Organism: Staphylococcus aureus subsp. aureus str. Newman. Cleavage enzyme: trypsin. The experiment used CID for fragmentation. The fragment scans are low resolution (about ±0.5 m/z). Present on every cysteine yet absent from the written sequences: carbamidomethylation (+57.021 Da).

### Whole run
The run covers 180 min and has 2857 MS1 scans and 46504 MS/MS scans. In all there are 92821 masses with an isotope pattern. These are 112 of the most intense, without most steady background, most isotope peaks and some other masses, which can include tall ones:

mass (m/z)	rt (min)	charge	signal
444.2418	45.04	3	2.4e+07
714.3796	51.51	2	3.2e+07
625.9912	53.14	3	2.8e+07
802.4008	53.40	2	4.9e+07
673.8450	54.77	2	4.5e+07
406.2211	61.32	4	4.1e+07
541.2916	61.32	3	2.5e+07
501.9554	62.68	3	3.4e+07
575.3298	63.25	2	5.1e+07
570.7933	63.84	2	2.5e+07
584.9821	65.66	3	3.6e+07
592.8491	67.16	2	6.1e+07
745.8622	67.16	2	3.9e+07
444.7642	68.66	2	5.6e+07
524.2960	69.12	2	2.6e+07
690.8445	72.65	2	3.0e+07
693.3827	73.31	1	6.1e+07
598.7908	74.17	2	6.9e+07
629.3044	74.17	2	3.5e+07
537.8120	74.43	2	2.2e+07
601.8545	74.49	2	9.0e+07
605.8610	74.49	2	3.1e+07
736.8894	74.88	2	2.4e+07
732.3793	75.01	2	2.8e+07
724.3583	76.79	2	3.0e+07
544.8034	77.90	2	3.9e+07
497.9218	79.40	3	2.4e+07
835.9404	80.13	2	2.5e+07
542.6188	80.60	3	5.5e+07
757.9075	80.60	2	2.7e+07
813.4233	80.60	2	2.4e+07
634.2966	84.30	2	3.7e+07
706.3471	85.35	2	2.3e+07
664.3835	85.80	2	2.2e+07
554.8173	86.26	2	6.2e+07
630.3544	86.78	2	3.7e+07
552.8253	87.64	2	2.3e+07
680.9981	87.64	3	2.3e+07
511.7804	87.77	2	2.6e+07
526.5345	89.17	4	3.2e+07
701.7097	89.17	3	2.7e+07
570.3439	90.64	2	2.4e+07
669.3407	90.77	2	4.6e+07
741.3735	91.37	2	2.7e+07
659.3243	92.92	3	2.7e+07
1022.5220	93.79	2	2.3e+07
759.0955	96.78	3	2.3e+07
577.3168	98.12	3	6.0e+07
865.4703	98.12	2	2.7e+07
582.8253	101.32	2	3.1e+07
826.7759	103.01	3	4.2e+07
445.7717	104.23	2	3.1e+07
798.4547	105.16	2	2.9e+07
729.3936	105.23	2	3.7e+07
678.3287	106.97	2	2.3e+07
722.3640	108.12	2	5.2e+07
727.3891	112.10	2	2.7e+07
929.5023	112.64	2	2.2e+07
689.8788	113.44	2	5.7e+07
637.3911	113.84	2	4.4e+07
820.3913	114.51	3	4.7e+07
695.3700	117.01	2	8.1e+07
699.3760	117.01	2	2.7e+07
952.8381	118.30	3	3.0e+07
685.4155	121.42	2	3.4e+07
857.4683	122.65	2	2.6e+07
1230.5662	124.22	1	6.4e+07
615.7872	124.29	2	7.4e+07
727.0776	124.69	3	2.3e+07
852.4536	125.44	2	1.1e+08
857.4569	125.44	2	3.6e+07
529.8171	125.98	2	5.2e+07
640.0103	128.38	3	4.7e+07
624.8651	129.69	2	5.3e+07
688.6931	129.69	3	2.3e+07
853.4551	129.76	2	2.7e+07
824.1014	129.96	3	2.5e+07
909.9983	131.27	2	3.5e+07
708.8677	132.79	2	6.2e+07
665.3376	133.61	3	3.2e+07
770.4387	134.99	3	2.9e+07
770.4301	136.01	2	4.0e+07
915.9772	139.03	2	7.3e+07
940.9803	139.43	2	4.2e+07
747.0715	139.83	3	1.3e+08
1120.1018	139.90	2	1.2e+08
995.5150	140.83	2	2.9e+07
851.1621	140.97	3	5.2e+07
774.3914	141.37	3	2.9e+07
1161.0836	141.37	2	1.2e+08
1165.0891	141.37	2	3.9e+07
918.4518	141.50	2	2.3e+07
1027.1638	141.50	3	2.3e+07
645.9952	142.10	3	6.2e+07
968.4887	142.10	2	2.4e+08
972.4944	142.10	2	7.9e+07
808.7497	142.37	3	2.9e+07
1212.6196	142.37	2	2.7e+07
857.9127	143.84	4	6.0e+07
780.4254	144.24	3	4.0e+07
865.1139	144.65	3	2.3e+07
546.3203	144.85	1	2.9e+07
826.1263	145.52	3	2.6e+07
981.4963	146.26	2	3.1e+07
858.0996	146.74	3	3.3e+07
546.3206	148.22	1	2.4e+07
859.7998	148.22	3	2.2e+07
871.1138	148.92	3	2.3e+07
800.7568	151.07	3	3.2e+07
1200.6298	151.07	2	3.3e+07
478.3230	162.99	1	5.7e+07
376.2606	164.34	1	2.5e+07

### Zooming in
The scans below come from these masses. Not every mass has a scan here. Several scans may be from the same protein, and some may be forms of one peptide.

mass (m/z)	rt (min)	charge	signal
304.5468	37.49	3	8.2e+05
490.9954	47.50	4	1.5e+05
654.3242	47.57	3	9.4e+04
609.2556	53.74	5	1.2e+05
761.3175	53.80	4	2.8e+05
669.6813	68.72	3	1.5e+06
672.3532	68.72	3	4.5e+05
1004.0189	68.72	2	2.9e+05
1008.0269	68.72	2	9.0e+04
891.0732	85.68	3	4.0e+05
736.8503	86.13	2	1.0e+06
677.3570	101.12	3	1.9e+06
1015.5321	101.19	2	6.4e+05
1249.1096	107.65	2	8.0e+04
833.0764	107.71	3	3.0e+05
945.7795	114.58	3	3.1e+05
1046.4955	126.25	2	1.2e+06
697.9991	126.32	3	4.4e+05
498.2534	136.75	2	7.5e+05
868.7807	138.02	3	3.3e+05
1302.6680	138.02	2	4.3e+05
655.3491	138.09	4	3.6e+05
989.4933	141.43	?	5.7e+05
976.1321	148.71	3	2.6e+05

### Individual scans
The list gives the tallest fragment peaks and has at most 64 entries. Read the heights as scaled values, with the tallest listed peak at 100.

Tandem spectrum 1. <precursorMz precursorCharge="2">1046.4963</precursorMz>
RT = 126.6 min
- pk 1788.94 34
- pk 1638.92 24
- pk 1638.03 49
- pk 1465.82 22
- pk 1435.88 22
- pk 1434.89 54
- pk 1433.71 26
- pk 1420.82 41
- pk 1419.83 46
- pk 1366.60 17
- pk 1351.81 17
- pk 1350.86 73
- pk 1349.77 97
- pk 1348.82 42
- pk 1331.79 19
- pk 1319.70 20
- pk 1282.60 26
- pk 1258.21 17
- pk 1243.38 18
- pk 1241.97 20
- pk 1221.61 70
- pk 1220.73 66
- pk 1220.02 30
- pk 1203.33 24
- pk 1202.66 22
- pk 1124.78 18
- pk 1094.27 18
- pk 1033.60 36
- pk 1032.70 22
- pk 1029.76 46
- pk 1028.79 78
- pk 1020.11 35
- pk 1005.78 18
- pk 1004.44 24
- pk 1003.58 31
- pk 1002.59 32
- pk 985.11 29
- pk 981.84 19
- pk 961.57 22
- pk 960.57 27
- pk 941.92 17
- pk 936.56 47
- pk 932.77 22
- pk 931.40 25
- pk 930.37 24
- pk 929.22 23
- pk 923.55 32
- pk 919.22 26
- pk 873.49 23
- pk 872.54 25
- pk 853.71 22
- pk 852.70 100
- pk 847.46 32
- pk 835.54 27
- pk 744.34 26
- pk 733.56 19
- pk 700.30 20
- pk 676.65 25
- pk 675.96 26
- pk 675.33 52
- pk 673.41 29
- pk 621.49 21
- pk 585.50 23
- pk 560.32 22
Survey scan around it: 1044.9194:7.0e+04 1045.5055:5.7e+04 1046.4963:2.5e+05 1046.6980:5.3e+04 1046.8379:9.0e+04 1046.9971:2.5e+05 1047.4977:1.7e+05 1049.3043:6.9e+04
Call: DITDDIAQGLNTSYETAEK[Label:13C(6)15N(2)] (high, 99%)
Fragment ions: 1220.73 y11, 936.56 y8, 1419.83 y13, 1348.82 y12, 1420.82 y13 13C, 1033.60 y9-NH3, 673.41 b6, 835.54 y7, 744.34 b7, 872.54 b8, 585.50 y5, 932.77 y17++, 560.32 b5, 1202.66 y11-H2O, 1331.79 y12-NH3

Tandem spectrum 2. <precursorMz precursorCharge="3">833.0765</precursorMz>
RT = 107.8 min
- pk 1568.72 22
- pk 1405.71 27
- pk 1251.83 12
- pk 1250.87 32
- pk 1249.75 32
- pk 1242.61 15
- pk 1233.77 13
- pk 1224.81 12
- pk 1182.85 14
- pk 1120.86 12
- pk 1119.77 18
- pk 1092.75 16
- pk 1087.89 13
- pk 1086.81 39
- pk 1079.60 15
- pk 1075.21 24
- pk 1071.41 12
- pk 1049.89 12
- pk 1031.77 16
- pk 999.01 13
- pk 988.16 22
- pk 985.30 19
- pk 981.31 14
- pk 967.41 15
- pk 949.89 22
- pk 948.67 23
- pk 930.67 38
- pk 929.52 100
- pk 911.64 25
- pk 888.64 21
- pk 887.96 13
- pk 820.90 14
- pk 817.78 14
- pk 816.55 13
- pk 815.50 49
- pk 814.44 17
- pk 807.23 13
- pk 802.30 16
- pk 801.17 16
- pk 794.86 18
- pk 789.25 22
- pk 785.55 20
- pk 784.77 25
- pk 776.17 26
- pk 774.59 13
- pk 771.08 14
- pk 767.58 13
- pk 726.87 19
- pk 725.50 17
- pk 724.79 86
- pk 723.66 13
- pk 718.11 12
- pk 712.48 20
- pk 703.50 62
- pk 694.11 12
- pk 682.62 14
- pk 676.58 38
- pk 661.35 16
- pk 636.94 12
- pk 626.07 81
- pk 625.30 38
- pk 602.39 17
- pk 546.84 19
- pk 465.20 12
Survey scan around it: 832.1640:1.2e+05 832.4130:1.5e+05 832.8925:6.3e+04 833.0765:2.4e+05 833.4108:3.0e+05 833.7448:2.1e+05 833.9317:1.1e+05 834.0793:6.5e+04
Call: EAISAHLDELYYYPETGSPTLK (fairly high, 90%)
Fragment ions: 929.52 y9, 703.50 y7 or b12++, 815.50 y8-NH3, 930.67 y9 13C, 1405.71 b12, 948.67 b16++, 1568.72 b13, 888.64 y15++, 546.84 y10++, 1119.77 b20++, 602.39 y6, 814.44 y8-H2O, 1092.75 y19++ or y10, 1079.60 b10, 1242.61 b11, 816.55 y8-NH3 13C

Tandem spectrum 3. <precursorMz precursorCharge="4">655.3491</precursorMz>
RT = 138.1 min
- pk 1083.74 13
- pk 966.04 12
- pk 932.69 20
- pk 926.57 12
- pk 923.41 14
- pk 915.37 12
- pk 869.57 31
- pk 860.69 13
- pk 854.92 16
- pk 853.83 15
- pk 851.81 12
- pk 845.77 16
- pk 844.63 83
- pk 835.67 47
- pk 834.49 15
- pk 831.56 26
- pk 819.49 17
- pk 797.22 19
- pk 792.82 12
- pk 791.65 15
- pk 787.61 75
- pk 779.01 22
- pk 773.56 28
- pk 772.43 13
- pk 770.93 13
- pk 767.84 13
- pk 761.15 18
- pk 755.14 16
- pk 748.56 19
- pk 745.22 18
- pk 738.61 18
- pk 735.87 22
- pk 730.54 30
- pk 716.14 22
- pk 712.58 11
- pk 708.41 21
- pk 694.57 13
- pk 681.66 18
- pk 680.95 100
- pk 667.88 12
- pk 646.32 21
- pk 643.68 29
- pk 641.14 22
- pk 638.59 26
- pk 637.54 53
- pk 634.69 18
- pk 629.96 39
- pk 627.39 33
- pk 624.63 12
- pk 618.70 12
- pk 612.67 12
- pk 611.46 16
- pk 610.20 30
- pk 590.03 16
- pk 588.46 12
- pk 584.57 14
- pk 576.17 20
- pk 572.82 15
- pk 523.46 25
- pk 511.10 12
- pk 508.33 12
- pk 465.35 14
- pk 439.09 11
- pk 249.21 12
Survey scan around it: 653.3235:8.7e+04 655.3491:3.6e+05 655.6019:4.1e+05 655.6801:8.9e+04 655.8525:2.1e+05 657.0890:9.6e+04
Call: VNELYEALLNVGCITRPFPTGVR (fairly high, 90%)
Fragment ions: 680.95 y12++, 787.61 y14++, 629.96 b11++, 730.54 y13++, 773.56 y7, 932.69 b8, 748.56 b6, 738.61 b13++, 819.49 b7

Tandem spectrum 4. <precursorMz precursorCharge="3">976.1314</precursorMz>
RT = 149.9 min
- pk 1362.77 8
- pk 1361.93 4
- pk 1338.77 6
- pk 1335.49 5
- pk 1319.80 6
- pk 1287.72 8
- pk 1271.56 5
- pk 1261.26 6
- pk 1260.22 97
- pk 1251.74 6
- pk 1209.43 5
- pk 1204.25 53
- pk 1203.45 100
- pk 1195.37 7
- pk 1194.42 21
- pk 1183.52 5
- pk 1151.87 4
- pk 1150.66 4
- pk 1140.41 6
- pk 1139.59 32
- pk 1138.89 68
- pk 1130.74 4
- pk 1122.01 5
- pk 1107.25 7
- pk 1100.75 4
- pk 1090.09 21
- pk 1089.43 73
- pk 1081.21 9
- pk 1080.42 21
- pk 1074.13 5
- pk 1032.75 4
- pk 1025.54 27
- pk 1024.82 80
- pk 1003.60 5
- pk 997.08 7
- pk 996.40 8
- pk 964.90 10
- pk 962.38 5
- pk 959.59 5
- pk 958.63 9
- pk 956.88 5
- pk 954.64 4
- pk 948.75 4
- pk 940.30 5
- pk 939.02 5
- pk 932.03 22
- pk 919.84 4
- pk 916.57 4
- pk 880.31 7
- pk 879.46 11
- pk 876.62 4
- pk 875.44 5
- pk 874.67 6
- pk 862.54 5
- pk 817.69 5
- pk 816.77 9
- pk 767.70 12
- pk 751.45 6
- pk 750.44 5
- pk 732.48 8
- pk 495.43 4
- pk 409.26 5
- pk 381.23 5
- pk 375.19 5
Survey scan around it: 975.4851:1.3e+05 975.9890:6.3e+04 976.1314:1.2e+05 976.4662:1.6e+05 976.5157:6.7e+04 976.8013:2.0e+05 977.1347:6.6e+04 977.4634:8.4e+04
Call: no confident match

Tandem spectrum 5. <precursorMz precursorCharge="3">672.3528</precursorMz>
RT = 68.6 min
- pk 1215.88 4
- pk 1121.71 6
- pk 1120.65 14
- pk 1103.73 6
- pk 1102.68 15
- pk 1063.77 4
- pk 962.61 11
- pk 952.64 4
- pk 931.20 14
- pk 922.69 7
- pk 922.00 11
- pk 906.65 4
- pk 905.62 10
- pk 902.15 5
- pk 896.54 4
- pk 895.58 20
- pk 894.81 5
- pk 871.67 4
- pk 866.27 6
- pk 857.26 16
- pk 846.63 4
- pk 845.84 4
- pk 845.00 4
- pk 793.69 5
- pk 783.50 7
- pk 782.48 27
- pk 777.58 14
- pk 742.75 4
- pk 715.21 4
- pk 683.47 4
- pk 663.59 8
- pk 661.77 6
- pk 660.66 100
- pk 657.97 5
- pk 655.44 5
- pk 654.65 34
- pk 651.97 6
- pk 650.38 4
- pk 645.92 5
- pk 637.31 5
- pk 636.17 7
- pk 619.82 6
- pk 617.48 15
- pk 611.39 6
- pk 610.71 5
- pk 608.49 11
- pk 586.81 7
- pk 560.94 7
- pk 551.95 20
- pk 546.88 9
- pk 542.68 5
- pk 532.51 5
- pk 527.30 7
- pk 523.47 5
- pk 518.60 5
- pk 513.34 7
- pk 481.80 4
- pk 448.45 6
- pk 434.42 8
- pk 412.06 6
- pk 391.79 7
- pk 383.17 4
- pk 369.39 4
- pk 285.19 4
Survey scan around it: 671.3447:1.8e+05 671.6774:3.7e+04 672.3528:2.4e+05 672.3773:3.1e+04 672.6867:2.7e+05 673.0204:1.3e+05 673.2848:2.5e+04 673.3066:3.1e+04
Call: FHNGINVIGTGQTYTSGIK[Label:13C(6)15N(2)] (high, 99%)
Fragment ions: 782.48 b7, 895.58 b8, 551.95 y11-H2O++, 857.26 y17-H2O++, 1102.68 y11-H2O, 617.48 y12++, 1120.65 y11, 777.58 y7, 931.20 b18++, 608.49 y12-H2O++, 922.00 b18-H2O++, 962.61 y9, 905.62 y8, 546.88 b11-H2O++, 560.94 y11++, 513.34 y5, 783.50 b7 13C, 391.79 b7++, 1103.73 y11-H2O 13C, 1121.71 y11 13C, 532.51 y10++, 906.65 y8 13C, 1063.77 y10, 481.80 y9++, 896.54 b8 13C, 683.47 b6, 952.64 b9, 285.19 b2

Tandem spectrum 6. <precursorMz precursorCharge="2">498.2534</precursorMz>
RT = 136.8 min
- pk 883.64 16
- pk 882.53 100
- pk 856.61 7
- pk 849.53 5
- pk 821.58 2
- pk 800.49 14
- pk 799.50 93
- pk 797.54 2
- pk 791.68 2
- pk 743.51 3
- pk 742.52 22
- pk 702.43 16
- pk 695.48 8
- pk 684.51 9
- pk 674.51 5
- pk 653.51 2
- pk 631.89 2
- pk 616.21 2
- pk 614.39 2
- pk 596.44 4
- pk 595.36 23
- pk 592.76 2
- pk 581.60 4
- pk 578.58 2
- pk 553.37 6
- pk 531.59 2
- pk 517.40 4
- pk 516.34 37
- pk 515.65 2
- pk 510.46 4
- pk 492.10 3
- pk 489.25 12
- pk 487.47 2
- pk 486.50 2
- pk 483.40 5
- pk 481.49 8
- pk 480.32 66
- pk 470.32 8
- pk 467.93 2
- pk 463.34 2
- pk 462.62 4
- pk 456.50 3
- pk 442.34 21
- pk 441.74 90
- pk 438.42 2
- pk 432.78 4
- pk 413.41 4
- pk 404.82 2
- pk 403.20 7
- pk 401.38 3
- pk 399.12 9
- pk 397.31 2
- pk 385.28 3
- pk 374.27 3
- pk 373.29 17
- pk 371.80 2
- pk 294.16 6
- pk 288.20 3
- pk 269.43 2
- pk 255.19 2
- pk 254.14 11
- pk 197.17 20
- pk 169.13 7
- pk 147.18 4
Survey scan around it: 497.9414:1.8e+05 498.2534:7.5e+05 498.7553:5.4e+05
Call: [Delta:H(2)C(2)]-LGGFDWFK (medium, 75%); or none of these (very low, 25%)
Fragment ions: 799.50 y6, 480.32 y3, 516.34 b5, 595.36 y4, 742.52 y5, 197.17 b2, 373.29 a4, 702.43 b6, 800.49 y6 13C, 489.25 p-H2O++, 254.14 b3, 684.51 b6-H2O, 481.49 y3 13C, 169.13 a2, 856.61 y7, 294.16 y2, 849.53 b7, 596.44 y4 13C, 517.40 b5 13C, 147.18 y1, 401.38 b4, 743.51 y5 13C, 463.34 y3-NH3, 371.80 y5++

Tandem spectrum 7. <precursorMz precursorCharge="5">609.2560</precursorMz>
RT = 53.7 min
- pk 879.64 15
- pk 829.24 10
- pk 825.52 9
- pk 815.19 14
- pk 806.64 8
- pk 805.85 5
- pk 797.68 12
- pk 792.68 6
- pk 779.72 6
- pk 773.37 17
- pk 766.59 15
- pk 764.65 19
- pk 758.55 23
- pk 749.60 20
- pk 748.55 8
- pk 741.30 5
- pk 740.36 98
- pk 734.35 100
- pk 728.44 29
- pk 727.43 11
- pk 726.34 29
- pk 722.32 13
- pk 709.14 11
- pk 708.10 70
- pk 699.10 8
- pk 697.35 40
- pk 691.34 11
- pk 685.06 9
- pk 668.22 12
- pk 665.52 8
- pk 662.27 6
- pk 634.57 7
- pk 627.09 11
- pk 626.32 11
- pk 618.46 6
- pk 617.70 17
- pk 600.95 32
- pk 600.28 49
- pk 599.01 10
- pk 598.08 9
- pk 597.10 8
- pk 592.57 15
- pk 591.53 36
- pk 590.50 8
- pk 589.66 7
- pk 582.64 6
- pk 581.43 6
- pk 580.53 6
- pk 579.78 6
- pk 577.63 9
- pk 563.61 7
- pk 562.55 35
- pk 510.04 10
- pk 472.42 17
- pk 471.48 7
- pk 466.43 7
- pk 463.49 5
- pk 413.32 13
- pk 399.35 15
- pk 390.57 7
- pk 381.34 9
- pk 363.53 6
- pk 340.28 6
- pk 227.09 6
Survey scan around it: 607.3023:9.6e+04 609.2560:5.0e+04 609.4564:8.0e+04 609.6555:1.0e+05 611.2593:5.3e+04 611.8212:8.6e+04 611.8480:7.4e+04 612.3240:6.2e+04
Call: DTHENEVESTDEEIYQSEDNHQEHK (high, 99%)
Fragment ions: 740.36 y18+++, 697.35 y17+++, 562.55 y9++, 726.34 b6, 758.55 b13++, 764.65 y12++, 815.19 b14++, 413.32 y3 or b7++, 668.22 y16+++, 626.32 y10++, 727.43 b6 13C, 825.52 b7, 597.10 b5

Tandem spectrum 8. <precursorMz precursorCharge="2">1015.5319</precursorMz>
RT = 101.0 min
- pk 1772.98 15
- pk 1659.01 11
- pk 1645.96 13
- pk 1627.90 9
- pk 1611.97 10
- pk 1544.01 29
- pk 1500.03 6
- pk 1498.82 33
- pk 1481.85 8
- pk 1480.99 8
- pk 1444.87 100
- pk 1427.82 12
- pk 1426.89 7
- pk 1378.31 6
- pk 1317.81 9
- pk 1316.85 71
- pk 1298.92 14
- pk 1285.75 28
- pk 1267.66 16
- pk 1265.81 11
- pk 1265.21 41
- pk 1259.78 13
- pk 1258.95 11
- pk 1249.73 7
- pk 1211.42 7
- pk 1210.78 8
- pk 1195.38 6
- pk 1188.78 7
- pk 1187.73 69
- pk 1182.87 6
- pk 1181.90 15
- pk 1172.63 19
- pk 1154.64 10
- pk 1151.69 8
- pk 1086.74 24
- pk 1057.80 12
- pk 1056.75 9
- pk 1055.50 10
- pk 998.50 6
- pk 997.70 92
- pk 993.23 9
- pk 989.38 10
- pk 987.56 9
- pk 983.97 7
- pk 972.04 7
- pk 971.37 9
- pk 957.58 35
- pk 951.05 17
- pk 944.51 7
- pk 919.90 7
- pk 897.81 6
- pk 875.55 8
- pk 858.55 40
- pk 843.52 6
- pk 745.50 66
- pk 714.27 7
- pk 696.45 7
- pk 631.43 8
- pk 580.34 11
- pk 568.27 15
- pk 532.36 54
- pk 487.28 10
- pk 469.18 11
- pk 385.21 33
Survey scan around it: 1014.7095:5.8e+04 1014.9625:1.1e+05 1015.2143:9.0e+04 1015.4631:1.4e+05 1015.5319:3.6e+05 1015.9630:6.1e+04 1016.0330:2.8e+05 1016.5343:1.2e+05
Call: EKNDVQETEVINVFPIR (high, 99%)
Fragment ions: 1444.87 y12, 1316.85 y11, 1187.73 y10, 745.50 y6, 532.36 y4, 858.55 y7, 957.58 y8, 385.21 y3, 1498.82 b13, 1544.01 y13, 1285.75 b11, 1086.74 y9, 1172.63 b10, 951.05 y16++, 1267.66 b11-H2O, 1772.98 y15, 568.27 b5-H2O, 1645.96 b14, 1427.82 y12-NH3, 1659.01 y14, 469.18 b4-H2O, 1154.64 b10-H2O, 487.28 b4, 1055.50 b9-H2O, 1627.90 b14-H2O, 1317.81 y11 13C, 631.43 y5, 1481.85 b13-NH3, 696.45 b6-H2O, 1188.78 y10 13C, 944.51 b8, 1426.89 y12-H2O, 843.52 b7

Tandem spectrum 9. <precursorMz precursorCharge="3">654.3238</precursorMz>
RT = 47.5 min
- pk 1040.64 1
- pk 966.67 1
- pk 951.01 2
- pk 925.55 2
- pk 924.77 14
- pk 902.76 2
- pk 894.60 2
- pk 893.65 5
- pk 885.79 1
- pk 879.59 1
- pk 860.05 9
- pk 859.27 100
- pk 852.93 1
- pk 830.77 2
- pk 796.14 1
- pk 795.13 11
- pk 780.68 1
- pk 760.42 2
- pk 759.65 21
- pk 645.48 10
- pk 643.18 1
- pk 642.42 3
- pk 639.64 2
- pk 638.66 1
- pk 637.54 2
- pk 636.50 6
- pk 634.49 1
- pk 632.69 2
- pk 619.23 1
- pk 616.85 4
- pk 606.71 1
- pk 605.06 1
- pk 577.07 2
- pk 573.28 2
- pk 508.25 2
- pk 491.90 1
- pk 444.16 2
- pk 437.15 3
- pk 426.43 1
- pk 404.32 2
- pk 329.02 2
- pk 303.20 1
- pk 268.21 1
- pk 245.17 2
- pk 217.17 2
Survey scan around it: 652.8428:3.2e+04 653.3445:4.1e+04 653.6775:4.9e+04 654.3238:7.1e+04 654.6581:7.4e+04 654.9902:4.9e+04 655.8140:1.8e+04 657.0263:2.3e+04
Call: IMGAAPISEEERENMKR (high, 99%)
Fragment ions: 859.27 y15++, 759.65 y12++, 924.77 y16++, 795.13 y13++, 645.48 y10-H2O++, 636.50 b7-H2O, 616.85 y16+++, 830.77 y14++, 573.28 y15+++, 637.54 b7-H2O 13C

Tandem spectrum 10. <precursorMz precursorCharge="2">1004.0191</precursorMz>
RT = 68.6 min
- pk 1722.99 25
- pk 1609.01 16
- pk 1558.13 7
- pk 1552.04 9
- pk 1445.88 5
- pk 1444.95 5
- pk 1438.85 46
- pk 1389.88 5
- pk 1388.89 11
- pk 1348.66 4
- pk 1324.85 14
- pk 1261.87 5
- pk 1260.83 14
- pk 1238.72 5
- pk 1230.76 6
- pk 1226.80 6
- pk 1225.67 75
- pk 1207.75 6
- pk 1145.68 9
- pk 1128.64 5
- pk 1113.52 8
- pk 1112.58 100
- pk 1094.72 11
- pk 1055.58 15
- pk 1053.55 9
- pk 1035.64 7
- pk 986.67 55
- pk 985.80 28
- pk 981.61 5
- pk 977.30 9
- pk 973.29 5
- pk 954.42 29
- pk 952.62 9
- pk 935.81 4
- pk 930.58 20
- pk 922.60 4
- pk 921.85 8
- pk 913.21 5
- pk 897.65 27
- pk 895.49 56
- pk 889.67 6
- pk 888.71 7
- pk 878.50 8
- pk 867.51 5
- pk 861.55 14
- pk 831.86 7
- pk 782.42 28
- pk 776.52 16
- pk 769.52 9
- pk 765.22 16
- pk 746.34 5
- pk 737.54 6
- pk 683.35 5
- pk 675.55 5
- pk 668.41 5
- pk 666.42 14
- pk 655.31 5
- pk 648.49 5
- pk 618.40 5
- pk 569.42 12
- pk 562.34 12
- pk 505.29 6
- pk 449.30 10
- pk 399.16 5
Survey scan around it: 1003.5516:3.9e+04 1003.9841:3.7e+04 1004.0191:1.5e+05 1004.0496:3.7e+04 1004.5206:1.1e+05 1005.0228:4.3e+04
Against scan 5, the neutral mass is about 8.01 Da lighter. The peaks in common include that scan's b6, b7, b8 and b9. Shifted by that mass: scan 5's y5 to 505.29, y7 to 769.52, y8 to 897.65, y9 to 954.42, y10 to 1055.58.
Call: FHNGINVIGTGQTYTSGIK (high, 99%)
Fragment ions: 1112.58 y11, 1225.67 y12, 895.49 b8, 1438.85 y14, 954.42 y9, 782.42 b7, 897.65 y8, 1722.99 y17, 930.58 y18++, 1609.01 y16, 776.52 y15++, 1055.58 y10, 666.42 b6-NH3, 1324.85 y13, 569.42 b5, 1053.55 b10, 1552.04 y15, 769.52 y7, 952.62 b9, 1113.52 y11 13C, 878.50 b8-NH3, 1035.64 b10-H2O, 505.29 y5, 1207.75 y12-H2O, 1226.80 y12 13C, 683.35 b6, 867.51 a8, 655.31 a6, 1238.72 b12, 668.41 y6, 399.16 b3

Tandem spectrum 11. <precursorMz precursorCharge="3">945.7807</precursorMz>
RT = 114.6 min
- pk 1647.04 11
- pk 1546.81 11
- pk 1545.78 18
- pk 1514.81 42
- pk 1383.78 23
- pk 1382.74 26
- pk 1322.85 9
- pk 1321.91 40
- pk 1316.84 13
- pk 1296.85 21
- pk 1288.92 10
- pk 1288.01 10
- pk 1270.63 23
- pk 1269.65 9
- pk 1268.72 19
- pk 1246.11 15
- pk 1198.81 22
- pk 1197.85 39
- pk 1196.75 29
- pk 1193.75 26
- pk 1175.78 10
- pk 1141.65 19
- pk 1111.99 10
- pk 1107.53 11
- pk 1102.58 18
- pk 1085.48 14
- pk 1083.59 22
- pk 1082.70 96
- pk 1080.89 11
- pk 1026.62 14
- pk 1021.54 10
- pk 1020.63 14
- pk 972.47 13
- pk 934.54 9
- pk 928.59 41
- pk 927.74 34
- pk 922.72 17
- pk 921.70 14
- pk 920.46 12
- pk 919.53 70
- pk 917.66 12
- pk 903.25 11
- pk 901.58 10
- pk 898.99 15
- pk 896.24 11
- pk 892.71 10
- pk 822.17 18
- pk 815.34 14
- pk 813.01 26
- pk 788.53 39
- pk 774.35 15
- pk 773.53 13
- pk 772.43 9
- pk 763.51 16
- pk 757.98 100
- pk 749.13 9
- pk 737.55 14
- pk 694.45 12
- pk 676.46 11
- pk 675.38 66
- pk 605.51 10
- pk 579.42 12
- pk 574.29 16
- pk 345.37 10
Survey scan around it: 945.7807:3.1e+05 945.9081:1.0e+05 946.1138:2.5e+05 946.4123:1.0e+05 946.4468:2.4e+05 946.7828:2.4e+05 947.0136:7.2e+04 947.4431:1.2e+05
Call: SKEIGTFETSIQPFEDCCTIFTPK (high, 99%)
Fragment ions: 757.98 y12++, 1514.81 y12, 1321.91 b12, 813.01 y13-H2O++, 1193.75 b11, 1270.63 y10, 1296.85 b22++, 1141.65 y9, 822.17 y13++, 763.51 b7, 1246.11 y21++ or b21++, 1026.62 y8, 972.47 y16++, 605.51 y5, 345.37 y3, 1175.78 b11-H2O, 1322.85 b12 13C, 749.13 y12-H2O++

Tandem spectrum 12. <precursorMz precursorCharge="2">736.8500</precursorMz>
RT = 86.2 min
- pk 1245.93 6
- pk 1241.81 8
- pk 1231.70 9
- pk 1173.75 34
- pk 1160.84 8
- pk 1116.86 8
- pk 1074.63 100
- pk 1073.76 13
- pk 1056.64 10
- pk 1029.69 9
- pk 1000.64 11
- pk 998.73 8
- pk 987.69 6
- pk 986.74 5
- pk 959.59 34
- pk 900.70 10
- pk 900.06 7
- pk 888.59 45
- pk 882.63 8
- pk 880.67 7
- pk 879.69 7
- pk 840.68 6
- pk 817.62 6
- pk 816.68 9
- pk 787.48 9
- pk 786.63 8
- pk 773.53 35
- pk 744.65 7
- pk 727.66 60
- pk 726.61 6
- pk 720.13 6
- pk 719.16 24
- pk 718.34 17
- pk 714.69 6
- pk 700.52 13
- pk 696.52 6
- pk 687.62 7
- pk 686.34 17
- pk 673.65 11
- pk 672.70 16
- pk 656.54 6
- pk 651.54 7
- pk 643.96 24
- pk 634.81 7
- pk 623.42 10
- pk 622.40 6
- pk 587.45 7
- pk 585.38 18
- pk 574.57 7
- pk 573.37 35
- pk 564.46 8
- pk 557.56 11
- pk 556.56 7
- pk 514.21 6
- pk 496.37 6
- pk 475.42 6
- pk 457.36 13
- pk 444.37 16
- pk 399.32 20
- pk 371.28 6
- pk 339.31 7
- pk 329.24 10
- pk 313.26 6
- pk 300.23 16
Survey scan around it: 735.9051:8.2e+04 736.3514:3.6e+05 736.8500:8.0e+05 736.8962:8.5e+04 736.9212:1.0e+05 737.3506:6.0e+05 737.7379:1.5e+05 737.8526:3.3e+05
Call: GELVDADSIEMAGR[Label:13C(6)15N(4)] (high, 99%)
Fragment ions: 1074.63 y10, 727.66 p-H2O++, 888.59 y8, 573.37 y5, 773.53 y7, 959.59 y9, 1173.75 y11, 643.96 y12++, 399.32 b4, 585.38 b6, 686.34 y6, 444.37 y4, 300.23 b3, 700.52 b7, 1056.64 y10-H2O, 900.70 b9, 1231.70 b12, 787.48 b8, 1029.69 b10, 882.63 b9-H2O, 587.45 y11++, 574.57 y5 13C, 496.37 b5-H2O, 371.28 a4, 313.26 y3

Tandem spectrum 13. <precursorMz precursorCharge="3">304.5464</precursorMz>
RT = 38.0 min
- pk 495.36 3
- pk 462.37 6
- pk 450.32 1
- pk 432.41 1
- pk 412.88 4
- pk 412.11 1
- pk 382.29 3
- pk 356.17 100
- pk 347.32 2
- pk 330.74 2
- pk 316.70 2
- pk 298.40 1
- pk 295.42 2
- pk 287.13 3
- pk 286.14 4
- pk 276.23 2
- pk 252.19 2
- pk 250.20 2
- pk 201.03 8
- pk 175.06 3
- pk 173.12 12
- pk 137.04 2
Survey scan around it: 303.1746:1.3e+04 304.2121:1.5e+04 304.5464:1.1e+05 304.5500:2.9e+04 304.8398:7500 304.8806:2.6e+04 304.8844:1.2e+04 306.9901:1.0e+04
Call: unidentified

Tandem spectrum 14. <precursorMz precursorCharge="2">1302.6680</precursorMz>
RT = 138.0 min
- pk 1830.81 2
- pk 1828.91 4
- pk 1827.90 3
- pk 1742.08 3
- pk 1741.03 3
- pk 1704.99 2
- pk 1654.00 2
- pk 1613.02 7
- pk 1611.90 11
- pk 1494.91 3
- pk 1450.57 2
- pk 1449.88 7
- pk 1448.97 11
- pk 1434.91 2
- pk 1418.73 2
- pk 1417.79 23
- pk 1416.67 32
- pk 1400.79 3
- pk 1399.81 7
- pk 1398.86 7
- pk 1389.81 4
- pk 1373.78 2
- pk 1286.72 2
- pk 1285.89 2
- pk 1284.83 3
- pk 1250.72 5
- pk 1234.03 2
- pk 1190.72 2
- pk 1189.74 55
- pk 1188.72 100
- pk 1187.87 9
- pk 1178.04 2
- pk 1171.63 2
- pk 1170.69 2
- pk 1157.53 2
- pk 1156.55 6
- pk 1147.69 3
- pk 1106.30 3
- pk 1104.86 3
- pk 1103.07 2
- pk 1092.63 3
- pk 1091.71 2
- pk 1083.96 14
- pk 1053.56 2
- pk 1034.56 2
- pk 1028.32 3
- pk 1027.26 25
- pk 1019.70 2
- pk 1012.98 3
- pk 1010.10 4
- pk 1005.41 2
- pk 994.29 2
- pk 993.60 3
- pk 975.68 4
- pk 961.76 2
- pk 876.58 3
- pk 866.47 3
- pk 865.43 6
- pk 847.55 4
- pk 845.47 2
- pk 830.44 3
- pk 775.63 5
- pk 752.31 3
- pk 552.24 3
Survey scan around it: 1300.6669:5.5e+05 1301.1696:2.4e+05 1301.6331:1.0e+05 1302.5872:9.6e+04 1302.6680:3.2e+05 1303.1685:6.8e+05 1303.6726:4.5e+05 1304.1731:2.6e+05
Call: FYQLPQSEYFLPSQTNFIFVK[Label:13C(6)15N(2)] (high, 99%)
Fragment ions: 1188.72 y10, 1189.74 y10 13C, 1416.67 b11, 1027.26 y17++, 1417.79 b11 13C, 1083.96 y18++, 1448.97 y12, 1611.90 y13, 1449.88 y12 13C, 1398.86 b11-H2O, 1613.02 y13 13C, 1156.55 b9, 775.63 y6, 847.55 b7-NH3, 1742.08 y14 13C, 552.24 b4, 876.58 y7, 1741.03 y14, 993.60 b8, 1284.83 y11-NH3, 1827.90 y15, 1147.69 y19++, 1157.53 b9 13C, 1286.72 b10-NH3, 1171.63 y10-NH3, 1091.71 y9, 1285.89 y11-NH3 13C, 1170.69 y10-H2O

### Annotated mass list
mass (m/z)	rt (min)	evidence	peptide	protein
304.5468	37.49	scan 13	unlabelled	-
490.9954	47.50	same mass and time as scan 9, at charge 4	IMGAAPISEEERENMKR	aroC
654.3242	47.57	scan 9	IMGAAPISEEERENMKR	aroC
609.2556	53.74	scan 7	DTHENEVESTDEEIYQSEDNHQEHK	ftsA
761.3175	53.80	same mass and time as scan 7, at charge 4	DTHENEVESTDEEIYQSEDNHQEHK	ftsA
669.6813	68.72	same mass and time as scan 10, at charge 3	FHNGINVIGTGQTYTSGIK	ftsA
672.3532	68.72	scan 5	FHNGINVIGTGQTYTSGIK[Label:13C(6)15N(2)]	ftsA
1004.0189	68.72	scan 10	FHNGINVIGTGQTYTSGIK	ftsA
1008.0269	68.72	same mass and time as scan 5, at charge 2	FHNGINVIGTGQTYTSGIK[Label:13C(6)15N(2)]	ftsA
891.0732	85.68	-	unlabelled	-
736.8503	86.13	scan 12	GELVDADSIEMAGR[Label:13C(6)15N(4)]	ftsA
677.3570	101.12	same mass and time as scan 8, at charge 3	EKNDVQETEVINVFPIR	ftsA
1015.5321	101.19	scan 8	EKNDVQETEVINVFPIR	ftsA
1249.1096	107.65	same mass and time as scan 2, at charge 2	EAISAHLDELYYYPETGSPTLK	hisC
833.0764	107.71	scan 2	EAISAHLDELYYYPETGSPTLK	hisC
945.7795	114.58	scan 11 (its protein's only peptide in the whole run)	SKEIGTFETSIQPFEDCCTIFTPK	thiI (rests on one peptide)
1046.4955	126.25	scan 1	DITDDIAQGLNTSYETAEK[Label:13C(6)15N(2)]	ftsA
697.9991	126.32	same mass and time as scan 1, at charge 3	DITDDIAQGLNTSYETAEK[Label:13C(6)15N(2)]	ftsA
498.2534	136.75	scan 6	[Delta:H(2)C(2)]-LGGFDWFK (uncertain)	ftsA, if the peptide is right
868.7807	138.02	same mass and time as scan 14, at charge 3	FYQLPQSEYFLPSQTNFIFVK[Label:13C(6)15N(2)]	hisC
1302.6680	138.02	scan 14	FYQLPQSEYFLPSQTNFIFVK[Label:13C(6)15N(2)]	hisC
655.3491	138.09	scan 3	VNELYEALLNVGCITRPFPTGVR	hisC
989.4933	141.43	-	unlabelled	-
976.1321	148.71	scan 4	unlabelled	-

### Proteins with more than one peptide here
- Scans 1, 5, 7, 8, 10 and 12: 5 peptides of Cell division protein FtsA (ftsA, P63764). These scans cover residues 24-42, 114-130, 220-252 and 419-443 of its 470 residues. Scan 6 may belong here too.
- Scans 2, 3 and 14: 3 peptides of Histidinol-phosphate aminotransferase (hisC, A6QF32). These scans cover residues 48-69, 284-304 and 308-330 of its 352 residues.